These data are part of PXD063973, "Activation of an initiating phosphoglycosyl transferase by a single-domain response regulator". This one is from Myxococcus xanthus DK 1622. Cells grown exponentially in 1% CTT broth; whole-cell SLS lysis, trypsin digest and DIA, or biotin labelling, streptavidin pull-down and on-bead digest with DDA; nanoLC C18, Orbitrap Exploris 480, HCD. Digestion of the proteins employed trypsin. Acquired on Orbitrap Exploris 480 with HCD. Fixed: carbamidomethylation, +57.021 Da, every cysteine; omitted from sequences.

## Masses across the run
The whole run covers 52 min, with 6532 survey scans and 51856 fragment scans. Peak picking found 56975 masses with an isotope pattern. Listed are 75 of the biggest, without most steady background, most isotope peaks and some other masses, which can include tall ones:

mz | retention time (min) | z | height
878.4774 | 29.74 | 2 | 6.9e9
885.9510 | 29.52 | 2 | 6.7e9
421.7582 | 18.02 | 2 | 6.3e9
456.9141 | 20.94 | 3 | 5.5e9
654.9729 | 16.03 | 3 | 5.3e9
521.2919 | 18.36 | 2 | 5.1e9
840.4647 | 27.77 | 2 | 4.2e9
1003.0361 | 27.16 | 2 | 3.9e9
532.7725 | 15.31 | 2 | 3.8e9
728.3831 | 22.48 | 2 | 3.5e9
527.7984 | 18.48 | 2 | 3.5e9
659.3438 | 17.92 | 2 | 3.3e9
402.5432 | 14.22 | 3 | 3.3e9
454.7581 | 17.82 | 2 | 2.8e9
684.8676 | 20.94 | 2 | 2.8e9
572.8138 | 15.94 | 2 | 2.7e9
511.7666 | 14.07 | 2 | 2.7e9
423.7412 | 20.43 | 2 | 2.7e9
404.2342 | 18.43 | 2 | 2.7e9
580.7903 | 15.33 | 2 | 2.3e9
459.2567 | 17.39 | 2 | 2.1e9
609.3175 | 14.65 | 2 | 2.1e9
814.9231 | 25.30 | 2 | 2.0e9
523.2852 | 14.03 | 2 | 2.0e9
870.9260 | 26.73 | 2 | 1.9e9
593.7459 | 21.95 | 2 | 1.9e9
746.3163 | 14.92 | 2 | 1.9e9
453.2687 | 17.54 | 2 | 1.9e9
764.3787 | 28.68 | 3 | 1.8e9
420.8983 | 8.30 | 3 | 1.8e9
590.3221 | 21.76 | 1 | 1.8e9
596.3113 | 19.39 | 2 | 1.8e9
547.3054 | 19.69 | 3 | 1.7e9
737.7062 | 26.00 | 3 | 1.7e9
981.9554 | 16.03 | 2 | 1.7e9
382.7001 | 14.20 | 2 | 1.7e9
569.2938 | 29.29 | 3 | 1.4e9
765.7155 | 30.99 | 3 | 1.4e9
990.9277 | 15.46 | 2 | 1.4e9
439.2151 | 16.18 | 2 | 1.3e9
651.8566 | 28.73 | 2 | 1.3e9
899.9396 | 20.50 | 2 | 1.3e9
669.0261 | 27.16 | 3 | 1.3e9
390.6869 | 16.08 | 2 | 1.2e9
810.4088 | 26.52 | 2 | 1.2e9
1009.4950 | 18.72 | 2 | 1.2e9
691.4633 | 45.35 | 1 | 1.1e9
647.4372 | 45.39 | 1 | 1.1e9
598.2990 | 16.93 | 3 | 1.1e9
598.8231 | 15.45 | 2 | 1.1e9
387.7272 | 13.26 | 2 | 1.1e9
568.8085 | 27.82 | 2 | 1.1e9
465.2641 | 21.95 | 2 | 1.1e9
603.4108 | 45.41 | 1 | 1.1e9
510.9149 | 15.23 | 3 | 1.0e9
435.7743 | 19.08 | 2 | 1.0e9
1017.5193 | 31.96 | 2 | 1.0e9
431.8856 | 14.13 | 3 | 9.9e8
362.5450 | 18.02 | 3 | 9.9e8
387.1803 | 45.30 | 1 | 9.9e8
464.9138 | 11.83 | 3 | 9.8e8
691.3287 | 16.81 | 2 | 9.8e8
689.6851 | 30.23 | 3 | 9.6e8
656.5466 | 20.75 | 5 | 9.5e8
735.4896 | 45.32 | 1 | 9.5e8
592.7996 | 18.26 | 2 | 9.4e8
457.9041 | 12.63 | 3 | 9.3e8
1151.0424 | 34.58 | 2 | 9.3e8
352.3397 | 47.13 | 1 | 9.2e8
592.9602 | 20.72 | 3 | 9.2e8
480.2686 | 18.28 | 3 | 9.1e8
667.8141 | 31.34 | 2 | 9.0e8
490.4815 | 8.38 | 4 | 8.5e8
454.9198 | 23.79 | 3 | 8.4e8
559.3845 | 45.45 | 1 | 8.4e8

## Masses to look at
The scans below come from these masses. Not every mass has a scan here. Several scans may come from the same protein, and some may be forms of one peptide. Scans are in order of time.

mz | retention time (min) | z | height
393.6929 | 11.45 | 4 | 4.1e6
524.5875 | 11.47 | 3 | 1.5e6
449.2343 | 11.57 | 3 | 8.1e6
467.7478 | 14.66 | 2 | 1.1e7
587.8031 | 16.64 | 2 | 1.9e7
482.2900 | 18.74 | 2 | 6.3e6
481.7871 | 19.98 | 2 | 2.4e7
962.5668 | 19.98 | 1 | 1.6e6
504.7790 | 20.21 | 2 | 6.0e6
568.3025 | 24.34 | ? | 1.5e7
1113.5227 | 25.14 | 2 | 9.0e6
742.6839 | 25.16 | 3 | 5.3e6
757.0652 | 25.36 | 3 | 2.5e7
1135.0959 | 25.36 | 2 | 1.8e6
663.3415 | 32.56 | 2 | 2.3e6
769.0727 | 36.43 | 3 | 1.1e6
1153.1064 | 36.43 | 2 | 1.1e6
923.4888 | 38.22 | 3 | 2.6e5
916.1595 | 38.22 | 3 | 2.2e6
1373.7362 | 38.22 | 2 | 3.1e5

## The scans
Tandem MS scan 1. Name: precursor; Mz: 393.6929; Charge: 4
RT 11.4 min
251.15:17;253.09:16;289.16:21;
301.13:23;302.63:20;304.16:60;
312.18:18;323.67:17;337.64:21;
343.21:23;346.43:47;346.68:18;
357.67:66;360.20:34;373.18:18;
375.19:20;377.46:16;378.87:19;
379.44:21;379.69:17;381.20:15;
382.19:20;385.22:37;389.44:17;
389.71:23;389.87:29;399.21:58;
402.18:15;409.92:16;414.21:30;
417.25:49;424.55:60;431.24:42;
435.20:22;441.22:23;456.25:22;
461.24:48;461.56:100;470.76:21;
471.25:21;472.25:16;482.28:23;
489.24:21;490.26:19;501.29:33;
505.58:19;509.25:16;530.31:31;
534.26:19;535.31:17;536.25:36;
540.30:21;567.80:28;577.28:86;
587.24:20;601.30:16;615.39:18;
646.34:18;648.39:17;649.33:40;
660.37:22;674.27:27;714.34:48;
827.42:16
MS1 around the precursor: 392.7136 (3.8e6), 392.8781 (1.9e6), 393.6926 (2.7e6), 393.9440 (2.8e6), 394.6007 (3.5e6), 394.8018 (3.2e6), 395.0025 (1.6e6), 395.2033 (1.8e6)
Matched peaks: y2 304.16 | y3 417.25 | y4 577.28 | y5 714.34 | y5^2 357.67 | y6 827.42 | y6^2 414.21 | y7^2 470.76 | y9^2 567.80 | y9^3 378.87 | y10^3 424.55 | y12^3 505.58 | y12^4 379.44 | b9-18^2 489.24 | precursor-17^4 389.44 | internal HLIH 501.29
Peptide matches:
1. GDQHGHLIHCLER [0.99]

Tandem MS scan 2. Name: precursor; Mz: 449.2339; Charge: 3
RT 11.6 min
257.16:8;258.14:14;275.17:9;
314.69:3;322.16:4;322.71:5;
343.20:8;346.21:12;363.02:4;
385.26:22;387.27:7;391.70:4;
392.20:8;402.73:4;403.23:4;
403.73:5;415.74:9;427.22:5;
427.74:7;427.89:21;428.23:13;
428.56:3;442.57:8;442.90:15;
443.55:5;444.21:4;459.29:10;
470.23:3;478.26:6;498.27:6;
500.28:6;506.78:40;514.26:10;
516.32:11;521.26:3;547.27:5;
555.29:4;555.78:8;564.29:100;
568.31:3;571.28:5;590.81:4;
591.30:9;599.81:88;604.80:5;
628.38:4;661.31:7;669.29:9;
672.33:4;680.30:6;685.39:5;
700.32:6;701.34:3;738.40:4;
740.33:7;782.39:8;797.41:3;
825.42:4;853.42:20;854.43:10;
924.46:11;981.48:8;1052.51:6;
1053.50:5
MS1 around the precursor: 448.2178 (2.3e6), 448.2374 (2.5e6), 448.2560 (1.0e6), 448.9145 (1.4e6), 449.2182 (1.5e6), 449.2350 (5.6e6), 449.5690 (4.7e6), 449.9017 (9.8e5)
Matched peaks: y2 275.17 | y3 346.21 | y4 459.29 | y6 685.39 | y6^2 343.20 | y9^2 506.78 | y10^2 564.29 | y11^2 599.81 | b6 661.31 | b8^2 444.21 | y2-18 257.16 | y2-17 258.14 | y9-17^2 498.27 | y10-18^2 555.29 | y10-17^2 555.78 | y11-18^2 590.81 | b6-18^2 322.16 | b11-18^2 591.30 | precursor-17^3 443.55
Peptide matches:
1. FADGRNPELAQK [0.99]

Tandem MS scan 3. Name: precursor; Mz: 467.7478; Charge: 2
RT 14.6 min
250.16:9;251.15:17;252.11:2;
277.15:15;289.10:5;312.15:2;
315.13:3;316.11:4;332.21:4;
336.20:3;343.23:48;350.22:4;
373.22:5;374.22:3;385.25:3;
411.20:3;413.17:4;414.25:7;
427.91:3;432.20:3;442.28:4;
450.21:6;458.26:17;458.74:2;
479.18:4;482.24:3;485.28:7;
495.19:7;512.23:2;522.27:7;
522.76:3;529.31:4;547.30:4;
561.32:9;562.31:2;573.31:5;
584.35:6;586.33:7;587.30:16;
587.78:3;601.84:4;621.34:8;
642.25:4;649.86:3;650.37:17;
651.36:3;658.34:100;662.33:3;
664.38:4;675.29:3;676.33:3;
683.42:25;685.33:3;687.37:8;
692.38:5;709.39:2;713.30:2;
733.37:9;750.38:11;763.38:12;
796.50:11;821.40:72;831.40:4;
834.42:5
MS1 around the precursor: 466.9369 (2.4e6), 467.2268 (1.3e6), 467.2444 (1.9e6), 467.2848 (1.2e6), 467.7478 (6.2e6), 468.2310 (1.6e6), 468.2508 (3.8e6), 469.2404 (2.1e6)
Matched peaks: y3 343.23 | y4 458.26 | y5 587.30 | y6 658.34 | y7 821.40 | y7^2 411.20 | b2 277.15 | precursor-18^2 458.74 | internal DPV 312.15 | internal AED 316.11 | internal AEDP 413.17 | internal YAED 479.18
Peptide matches:
1. IYAEDPVK [0.99]
Further peaks fit a co-eluting peptide: HLVVPVNR (2+), giving b2 251.15 | b3 350.22 | y4 485.28 | y5 584.35 | y6 683.42 | y7 796.50

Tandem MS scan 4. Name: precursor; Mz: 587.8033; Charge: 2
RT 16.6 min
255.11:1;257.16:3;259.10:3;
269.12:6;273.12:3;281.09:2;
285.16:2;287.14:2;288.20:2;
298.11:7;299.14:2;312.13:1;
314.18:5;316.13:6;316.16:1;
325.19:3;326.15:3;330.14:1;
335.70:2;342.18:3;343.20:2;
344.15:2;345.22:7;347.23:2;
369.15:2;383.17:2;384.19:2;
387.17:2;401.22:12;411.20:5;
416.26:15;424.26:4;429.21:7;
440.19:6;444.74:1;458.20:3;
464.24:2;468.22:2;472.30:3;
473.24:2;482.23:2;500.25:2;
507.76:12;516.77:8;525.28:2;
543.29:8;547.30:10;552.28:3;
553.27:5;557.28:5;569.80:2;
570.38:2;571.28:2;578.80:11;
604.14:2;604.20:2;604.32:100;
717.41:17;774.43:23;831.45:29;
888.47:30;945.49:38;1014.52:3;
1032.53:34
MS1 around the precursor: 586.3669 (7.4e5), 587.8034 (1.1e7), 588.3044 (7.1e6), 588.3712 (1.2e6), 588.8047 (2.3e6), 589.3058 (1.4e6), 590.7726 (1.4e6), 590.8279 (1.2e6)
Matched peaks: y3 345.22 | y4 416.26 | y5 547.30 | y6 604.32 | y7 717.41 | y8 774.43 | y9 831.45 | y10 888.47 | y10^2 444.74 | y11 945.49 | y12 1032.53 | y12^2 516.77 | y13^2 552.28 | b4 287.14 | b5 344.15 | b7 458.20 | y12-18 1014.52 | y12-18^2 507.76 | y13-18^2 543.29 | b4-18 269.12 | b5-18 326.15 | b6-18 383.17 | b7-18 440.19 | b8-18 553.27 | a5 316.16 | precursor-18^2 578.80 | internal SGGG 259.10 | internal ASGG 273.12 | internal GGGI 285.16
Peptide matches:
1. AASGGGGIGMAVAR [0.99]

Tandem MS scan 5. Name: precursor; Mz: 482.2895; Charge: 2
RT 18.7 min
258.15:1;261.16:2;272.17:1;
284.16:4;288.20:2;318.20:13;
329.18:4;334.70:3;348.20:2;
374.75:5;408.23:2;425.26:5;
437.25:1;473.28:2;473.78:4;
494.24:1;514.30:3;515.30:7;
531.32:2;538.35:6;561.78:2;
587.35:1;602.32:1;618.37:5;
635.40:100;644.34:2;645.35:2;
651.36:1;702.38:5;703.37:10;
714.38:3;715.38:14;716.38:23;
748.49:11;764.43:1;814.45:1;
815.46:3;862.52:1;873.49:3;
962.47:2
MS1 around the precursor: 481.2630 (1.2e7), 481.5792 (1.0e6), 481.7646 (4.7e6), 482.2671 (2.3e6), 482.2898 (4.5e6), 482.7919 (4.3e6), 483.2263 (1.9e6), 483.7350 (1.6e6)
Matched peaks: y2 288.20 | y3 425.26 | y4 538.35 | y5 635.40 | y5^2 318.20 | y6 748.49 | y6^2 374.75 | y7 862.52 | b3 329.18 | y3-17 408.23 | y5-17 618.37 | precursor-17^2 473.78 | internal PLH 348.20
Peptide matches:
1. TNIPLHLR [0.99]

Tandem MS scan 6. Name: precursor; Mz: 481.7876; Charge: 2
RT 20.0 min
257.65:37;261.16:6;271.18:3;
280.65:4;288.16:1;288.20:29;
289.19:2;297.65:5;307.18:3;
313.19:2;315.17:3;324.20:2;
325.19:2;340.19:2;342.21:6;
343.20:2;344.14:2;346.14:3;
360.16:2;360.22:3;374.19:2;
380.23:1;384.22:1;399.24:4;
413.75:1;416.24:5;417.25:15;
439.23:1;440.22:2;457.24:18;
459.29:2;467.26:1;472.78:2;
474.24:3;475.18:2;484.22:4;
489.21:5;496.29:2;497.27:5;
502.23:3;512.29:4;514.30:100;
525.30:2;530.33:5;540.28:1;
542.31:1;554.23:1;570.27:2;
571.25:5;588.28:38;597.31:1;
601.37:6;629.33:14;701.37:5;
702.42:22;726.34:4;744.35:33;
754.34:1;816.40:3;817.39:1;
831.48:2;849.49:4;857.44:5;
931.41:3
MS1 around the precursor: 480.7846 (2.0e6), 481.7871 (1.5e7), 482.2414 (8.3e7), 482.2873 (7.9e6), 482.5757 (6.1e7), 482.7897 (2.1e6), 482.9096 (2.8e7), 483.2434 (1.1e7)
Matched peaks: y4 360.22 | y5 459.29 | y6 530.33 | y7 601.37 | y8 702.42 | y9 849.49 | b2 261.16 | y3-18 271.18 | y4-18 342.21 | y4-17 343.20 | y9-18 831.48 | y9-18^2 416.24 | precursor-18^2 472.78
Peptide matches:
1. LFTAAVAAAK [0.90]

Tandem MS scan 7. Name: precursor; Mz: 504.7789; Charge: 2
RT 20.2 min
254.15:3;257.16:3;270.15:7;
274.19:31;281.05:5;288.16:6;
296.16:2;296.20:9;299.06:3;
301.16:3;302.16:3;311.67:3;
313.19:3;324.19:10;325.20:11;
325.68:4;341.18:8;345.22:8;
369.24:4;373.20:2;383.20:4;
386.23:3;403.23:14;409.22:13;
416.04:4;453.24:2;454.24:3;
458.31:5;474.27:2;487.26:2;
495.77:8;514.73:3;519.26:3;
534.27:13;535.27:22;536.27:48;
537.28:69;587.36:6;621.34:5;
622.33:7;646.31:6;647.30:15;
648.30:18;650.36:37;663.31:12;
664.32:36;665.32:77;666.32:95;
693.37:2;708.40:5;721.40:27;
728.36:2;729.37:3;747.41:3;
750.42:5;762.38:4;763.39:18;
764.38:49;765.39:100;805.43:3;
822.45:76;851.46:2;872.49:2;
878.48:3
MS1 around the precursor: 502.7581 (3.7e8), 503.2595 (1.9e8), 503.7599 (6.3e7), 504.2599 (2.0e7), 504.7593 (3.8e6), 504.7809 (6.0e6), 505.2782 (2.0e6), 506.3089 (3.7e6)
Matched peaks: y3 409.22 | y4 537.28 | y5 650.36 | y5^2 325.68 | y6 721.40 | y7 822.45 | b3 288.16 | b3-18 270.15 | b4-18 341.18 | precursor-18^2 495.77
Peptide matches:
1. SVTALQSFR [0.99]

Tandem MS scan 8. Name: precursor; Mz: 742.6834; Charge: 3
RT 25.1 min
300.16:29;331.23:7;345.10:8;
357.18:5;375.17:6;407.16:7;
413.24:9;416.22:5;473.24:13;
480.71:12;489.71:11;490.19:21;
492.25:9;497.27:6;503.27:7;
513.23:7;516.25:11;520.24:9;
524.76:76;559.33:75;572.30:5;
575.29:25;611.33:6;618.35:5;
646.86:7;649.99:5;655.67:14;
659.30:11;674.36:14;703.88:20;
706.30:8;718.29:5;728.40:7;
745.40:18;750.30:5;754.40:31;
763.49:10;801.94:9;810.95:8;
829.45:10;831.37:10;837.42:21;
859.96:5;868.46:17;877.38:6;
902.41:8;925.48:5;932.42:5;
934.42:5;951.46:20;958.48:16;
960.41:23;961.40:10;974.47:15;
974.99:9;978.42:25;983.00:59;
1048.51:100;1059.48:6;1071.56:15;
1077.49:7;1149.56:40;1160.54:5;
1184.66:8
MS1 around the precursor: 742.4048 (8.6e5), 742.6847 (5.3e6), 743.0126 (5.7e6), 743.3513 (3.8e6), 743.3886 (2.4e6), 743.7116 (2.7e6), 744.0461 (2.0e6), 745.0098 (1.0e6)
Matched peaks: y3 331.23 | y5 559.33 | y6 674.36 | y7 837.42 | y8 951.46 | y9 1048.51 | y9^2 524.76 | y10 1149.56 | y10^2 575.29 | b3 300.16 | b4 357.18 | b5 520.24 | b7 706.30 | b9 877.38 | b10 978.42 | b11 1077.49 | y9-17^2 516.25 | b10-18 960.41 | b10-17 961.40 | b11-18 1059.48 | a5 492.25 | internal PNY 375.17 | internal DAGY 407.16 | internal NTVT 416.22 | internal PNYD 490.19 | internal PNYDPM 718.29
Peptide matches:
1. LDAGYGEGNTVTPNYDPMIAK [0.99]

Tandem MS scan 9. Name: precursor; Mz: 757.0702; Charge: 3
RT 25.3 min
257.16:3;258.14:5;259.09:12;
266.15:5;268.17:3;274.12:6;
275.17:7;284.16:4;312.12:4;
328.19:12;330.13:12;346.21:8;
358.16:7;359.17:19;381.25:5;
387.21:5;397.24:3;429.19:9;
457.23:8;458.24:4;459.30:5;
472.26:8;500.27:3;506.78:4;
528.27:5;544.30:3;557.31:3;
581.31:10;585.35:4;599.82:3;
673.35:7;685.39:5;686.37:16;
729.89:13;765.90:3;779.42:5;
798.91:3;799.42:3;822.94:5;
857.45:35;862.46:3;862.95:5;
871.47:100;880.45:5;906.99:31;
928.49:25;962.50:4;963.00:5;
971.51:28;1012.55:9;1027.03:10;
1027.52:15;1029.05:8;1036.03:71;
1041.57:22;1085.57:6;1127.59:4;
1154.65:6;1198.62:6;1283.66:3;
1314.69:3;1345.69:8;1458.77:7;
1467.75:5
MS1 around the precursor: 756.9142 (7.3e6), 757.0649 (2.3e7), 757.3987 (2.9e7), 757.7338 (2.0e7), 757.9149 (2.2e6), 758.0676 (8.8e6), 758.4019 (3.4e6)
Against scan 2, this peptide measures about 923.51 Da heavier. Shared peaks include that scan's y2, y3, y4, y6, y9^2 and y11^2.
Matched peaks: y2 275.17 | y3 346.21 | y4 459.30 | y6 685.39 | y9 1012.55 | y9^2 506.78 | y10 1127.59 | y11 1198.62 | y11^2 599.82 | y12 1345.69 | y12^2 673.35 | y13 1458.77 | y13^2 729.89 | y14^2 779.42 | y15^2 822.94 | y16^2 871.47 | y17^2 906.99 | y18^2 971.51 | y19^2 1036.03 | y20^2 1085.57 | b3 328.19 | b4 457.23 | b5 528.27 | b18^2 962.50 | y2-18 257.16 | y2-17 258.14 | y16-18^2 862.46 | y16-17^2 862.95 | y18-17^2 963.00 | y19-18^2 1027.03 | y19-17^2 1027.52 | a5 500.27 | internal EE 259.09 | internal PSV-18 266.15 | internal PSV 284.16 | internal EEA-18 312.12 | internal EEA 330.13 | internal VEE 358.16 | internal PSVL 397.24
Peptide matches:
1. VVEEAPSVLFADGRNPELAQK [0.90]

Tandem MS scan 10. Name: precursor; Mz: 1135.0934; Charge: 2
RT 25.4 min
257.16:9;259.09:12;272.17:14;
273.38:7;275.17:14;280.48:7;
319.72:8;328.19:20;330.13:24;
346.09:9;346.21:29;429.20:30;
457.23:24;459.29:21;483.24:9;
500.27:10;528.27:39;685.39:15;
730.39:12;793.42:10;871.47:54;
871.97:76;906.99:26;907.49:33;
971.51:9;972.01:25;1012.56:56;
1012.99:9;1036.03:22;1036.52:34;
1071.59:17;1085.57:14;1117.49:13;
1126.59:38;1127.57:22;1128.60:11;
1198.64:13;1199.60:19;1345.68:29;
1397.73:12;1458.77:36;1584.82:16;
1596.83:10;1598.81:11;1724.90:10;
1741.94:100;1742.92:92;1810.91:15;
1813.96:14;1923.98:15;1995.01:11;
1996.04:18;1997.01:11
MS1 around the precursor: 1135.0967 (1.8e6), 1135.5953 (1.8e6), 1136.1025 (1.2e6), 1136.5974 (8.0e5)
Same neutral mass as scan 9, in a different charge state and at about the same time. Shared peaks include scan 9's y11, y12, y13, y16^2, y17^2, y18^2, y19^2 and y20^2.
Matched peaks: y2 275.17 | y3 346.21 | y4 459.29 | y6 685.39 | y9 1012.56 | y10 1127.57 | y11 1198.64 | y12 1345.68 | y13 1458.77 | y16 1741.94 | y16^2 871.47 | y17^2 906.99 | y18^2 971.51 | y19^2 1036.03 | y20^2 1085.57 | b3 328.19 | b4 457.23 | b5 528.27 | b10 1071.59 | b15 1584.82 | b17 1810.91 | b18 1923.98 | b19 1995.01 | y2-18 257.16 | y16-17 1724.90 | b8-18 793.42 | precursor-17^2 1126.59 | internal EE 259.09 | internal EEA 330.13 | internal VEEA 429.20 | y16^2 M+1 871.97 | y17^2 M+1 907.49
Peptide matches:
1. VVEEAPSVLFADGRNPELAQK [0.99]

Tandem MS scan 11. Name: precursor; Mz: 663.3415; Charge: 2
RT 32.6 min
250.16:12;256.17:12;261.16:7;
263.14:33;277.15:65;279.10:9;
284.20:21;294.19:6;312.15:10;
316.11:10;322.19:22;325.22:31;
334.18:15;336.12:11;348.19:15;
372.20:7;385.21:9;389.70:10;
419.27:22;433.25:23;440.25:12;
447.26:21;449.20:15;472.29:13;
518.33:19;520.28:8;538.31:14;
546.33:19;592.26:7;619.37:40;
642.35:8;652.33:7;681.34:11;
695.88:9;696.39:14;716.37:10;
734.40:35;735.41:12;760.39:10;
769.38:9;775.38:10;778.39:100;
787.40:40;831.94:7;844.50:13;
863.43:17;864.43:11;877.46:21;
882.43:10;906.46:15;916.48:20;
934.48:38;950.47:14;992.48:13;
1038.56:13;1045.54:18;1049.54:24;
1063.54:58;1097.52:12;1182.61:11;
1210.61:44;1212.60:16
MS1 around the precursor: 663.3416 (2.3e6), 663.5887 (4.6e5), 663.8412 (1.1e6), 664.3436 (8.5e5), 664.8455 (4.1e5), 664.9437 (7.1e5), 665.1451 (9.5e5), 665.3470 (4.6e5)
Against scan 3, the neutral mass is about 391.19 Da heavier. Recurring here: that scan's b2. Shifted by that mass: that scan's y6 to 1049.54 (y9 here), y7 to 1212.60 (y10 here).
Matched peaks: y2 263.14 | y4 538.31 | y9 1049.54 | y10 1212.60 | b2 277.15 | b3 348.19 | b5 592.26 | b8 916.48 | b9 1063.54 | b10 1210.61 | b9-18 1045.54 | internal AED 316.11 | internal PVK 325.22 | internal DPVK 440.25 | internal PVKF 472.29
Peptide matches:
1. IYAEDPVKFFP [0.99]

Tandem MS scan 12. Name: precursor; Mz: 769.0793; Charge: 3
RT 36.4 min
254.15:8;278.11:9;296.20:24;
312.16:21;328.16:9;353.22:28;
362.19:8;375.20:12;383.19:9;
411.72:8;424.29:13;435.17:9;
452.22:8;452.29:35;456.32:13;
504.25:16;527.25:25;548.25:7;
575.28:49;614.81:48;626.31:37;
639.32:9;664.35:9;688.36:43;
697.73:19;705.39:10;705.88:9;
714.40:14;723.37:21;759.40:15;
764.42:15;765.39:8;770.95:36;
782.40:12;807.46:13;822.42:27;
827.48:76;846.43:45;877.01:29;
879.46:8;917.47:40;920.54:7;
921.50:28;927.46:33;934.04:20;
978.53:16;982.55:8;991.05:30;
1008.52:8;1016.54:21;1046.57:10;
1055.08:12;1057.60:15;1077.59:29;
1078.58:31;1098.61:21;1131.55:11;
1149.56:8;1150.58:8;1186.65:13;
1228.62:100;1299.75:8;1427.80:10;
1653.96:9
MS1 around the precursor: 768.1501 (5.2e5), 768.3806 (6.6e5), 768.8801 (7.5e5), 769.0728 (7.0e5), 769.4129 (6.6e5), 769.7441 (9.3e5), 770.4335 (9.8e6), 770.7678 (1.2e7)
Matched peaks: y3 375.20 | y4 504.25 | y5 575.28 | y6 688.36 | y7 759.40 | y8 846.43 | y9 917.47 | y10 1016.54 | y11 1131.55 | y12 1228.62 | y12^2 614.81 | y13^2 664.35 | y19^2 927.46 | b3 254.15 | b4 353.22 | b5 452.29 | b9 822.42 | b10 879.46 | b11 978.53 | b12 1077.59 | a5 424.29 | internal VPV 296.20 | internal VPD 312.16 | internal PDVA 383.19 | internal PGSEGV 527.25
Peptide matches:
1. GVPVVPGSEGVVPDVASALAEAER [0.90]

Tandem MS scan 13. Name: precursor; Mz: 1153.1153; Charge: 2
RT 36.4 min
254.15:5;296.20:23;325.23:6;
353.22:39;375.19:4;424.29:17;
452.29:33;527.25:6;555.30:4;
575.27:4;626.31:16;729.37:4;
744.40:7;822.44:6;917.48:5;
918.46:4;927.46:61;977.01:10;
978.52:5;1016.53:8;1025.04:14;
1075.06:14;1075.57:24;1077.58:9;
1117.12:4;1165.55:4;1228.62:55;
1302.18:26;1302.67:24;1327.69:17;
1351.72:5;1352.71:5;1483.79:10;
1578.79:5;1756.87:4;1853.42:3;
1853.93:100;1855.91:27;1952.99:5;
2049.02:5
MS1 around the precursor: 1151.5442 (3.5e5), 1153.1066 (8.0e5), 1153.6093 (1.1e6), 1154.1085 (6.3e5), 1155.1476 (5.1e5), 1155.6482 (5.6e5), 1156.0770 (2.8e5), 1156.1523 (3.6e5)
The same neutral mass as scan 12, in a different charge state and at about the same time. Recurring here: that scan's b11, b12, y3, y5, y9, y10, y12 and y19^2.
Matched peaks: y3 375.19 | y5 575.27 | y9 917.48 | y10 1016.53 | y12 1228.62 | y13 1327.69 | y15 1483.79 | y18 1756.87 | y19 1853.93 | y19^2 927.46 | y20 1952.99 | y20^2 977.01 | y22^2 1075.06 | b3 254.15 | b4 353.22 | b5 452.29 | b9 822.44 | b11 978.52 | b12 1077.58 | y19-18^2 918.46 | a4 325.23 | a5 424.29 | internal VPV 296.20 | internal PGSEGV 527.25 | y22^2 M+1 1075.57
Peptide matches:
1. GVPVVPGSEGVVPDVASALAEAER [0.90]

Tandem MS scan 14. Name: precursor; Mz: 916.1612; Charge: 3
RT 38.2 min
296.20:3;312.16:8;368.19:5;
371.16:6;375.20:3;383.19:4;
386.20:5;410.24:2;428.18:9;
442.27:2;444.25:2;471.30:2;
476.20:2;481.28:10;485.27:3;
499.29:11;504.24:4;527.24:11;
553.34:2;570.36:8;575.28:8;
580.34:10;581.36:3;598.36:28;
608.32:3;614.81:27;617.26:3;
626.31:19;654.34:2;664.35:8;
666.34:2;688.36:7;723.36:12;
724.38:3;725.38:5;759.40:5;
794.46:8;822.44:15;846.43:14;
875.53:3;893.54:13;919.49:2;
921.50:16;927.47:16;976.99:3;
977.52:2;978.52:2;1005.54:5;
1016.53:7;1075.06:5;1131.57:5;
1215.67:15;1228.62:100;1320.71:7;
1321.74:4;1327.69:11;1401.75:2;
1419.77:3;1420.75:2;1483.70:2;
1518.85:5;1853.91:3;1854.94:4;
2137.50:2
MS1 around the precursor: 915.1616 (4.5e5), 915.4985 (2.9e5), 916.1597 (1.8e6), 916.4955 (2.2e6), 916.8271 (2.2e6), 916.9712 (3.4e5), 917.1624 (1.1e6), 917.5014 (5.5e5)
Relative to scan 12, this peptide measures about 441.25 Da heavier. Recurring here: scan 12's y7, y8, y10, y11, y12, y12^2, y13^2 and y19^2. Shifted by that mass: that scan's b4 to 794.46 (b9 here), b5 to 893.54 (b10 here), b10 to 1320.71 (b15 here), b11 to 1419.77 (b16 here), b12 to 1518.85 (b17 here).
Matched peaks: y3 375.20 | y4 504.24 | y5 575.28 | y6 688.36 | y7 759.40 | y8 846.43 | y10 1016.53 | y11 1131.57 | y12 1228.62 | y12^2 614.81 | y13 1327.69 | y13^2 664.35 | y19 1853.91 | y19^2 927.47 | y20^2 976.99 | y22^2 1075.06 | b5 442.27 | b6 499.29 | b7 598.36 | b9 794.46 | b10 893.54 | b15 1320.71 | b16 1419.77 | b17 1518.85 | b6-18 481.28 | b7-18 580.34 | b10-18 875.53 | b16-18 1401.75 | a6 471.30 | a7 570.36 | internal VPV 296.20 | internal VPD 312.16 | internal PGSE 371.16 | internal PDVA 383.19 | internal PGSEG 428.18 | internal PGSEGV 527.24
Peptide matches:
1. LVSAAGVPVVPGSEGVVPDVASALAEAER [0.99]

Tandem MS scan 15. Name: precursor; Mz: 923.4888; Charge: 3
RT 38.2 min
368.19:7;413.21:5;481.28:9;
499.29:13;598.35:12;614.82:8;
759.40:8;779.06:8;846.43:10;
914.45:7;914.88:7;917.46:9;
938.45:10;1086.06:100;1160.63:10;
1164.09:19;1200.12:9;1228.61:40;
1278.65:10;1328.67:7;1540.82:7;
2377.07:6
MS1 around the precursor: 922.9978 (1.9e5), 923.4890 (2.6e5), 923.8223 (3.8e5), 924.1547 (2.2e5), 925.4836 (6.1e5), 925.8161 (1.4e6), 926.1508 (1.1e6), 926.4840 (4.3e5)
Matched peaks: y7 759.40 | y8 846.43 | y9 917.46 | y12 1228.61 | y12^2 614.82 | y19^2 938.45 | y22^2 1086.06 | y24^2 1164.09 | y27^2 1278.65 | b6 499.29 | b7 598.35 | b17 1540.82 | b6-18 481.28
Peptide matches:
1. LVSAAGVPVVPGSEGVVPDVASALAEAER with a sodium ion in place of a proton (+21.982 Da) (unlocalised) [0.40]

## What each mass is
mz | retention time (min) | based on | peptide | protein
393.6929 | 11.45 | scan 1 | GDQHGHLIHCLER | Biotin carboxylase (Q1A7N2)
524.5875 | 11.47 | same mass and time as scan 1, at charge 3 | GDQHGHLIHCLER | Biotin carboxylase (Q1A7N2)
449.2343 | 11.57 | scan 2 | FADGRNPELAQK | Biotin carboxylase (Q1A7N2)
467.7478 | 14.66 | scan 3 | IYAEDPVK | Biotin carboxylase (Q1A7N2)
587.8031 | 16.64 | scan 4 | AASGGGGIGMAVAR | Biotin carboxylase (Q1A7N2)
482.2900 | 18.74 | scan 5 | TNIPLHLR | Biotin carboxylase (Q1A7N2)
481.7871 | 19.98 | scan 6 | LFTAAVAAAK | Biotin carboxylase (Q1A7N2)
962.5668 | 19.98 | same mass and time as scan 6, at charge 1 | LFTAAVAAAK | Biotin carboxylase (Q1A7N2)
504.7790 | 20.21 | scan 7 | SVTALQSFR | Biotin carboxylase (Q1A7N2)
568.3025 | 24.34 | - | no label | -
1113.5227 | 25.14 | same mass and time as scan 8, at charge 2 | LDAGYGEGNTVTPNYDPMIAK | Biotin carboxylase (Q1A7N2)
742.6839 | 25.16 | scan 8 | LDAGYGEGNTVTPNYDPMIAK | Biotin carboxylase (Q1A7N2)
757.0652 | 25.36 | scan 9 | VVEEAPSVLFADGRNPELAQK | Biotin carboxylase (Q1A7N2)
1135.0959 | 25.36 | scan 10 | VVEEAPSVLFADGRNPELAQK | Biotin carboxylase (Q1A7N2)
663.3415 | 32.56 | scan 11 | IYAEDPVKFFP | Biotin carboxylase (Q1A7N2)
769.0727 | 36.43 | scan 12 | GVPVVPGSEGVVPDVASALAEAER | Biotin carboxylase (Q1A7N2)
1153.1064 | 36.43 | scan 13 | GVPVVPGSEGVVPDVASALAEAER | Biotin carboxylase (Q1A7N2)
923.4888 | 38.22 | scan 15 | LVSAAGVPVVPGSEGVVPDVASALAEAER + a sodium ion in place of a proton (+21.982 Da) (site open) (only a guess) | Biotin carboxylase (Q1A7N2), if the peptide is right
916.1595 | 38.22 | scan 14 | LVSAAGVPVVPGSEGVVPDVASALAEAER | Biotin carboxylase (Q1A7N2)
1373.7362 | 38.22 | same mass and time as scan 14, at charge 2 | LVSAAGVPVVPGSEGVVPDVASALAEAER | Biotin carboxylase (Q1A7N2)

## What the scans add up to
- Scans 1, 2, 3, 4, 5, 6, 7, 8, 9, 10, 11, 12, 13 and 14: 12 peptides of Biotin carboxylase (mxan5595, Q1A7N2). These scans cover residues 144-172, 181-194, 237-249, 260-290, 364-374, 392-412, 427-435 and 441-448 of its 472 residues. Scan 15 may belong here too.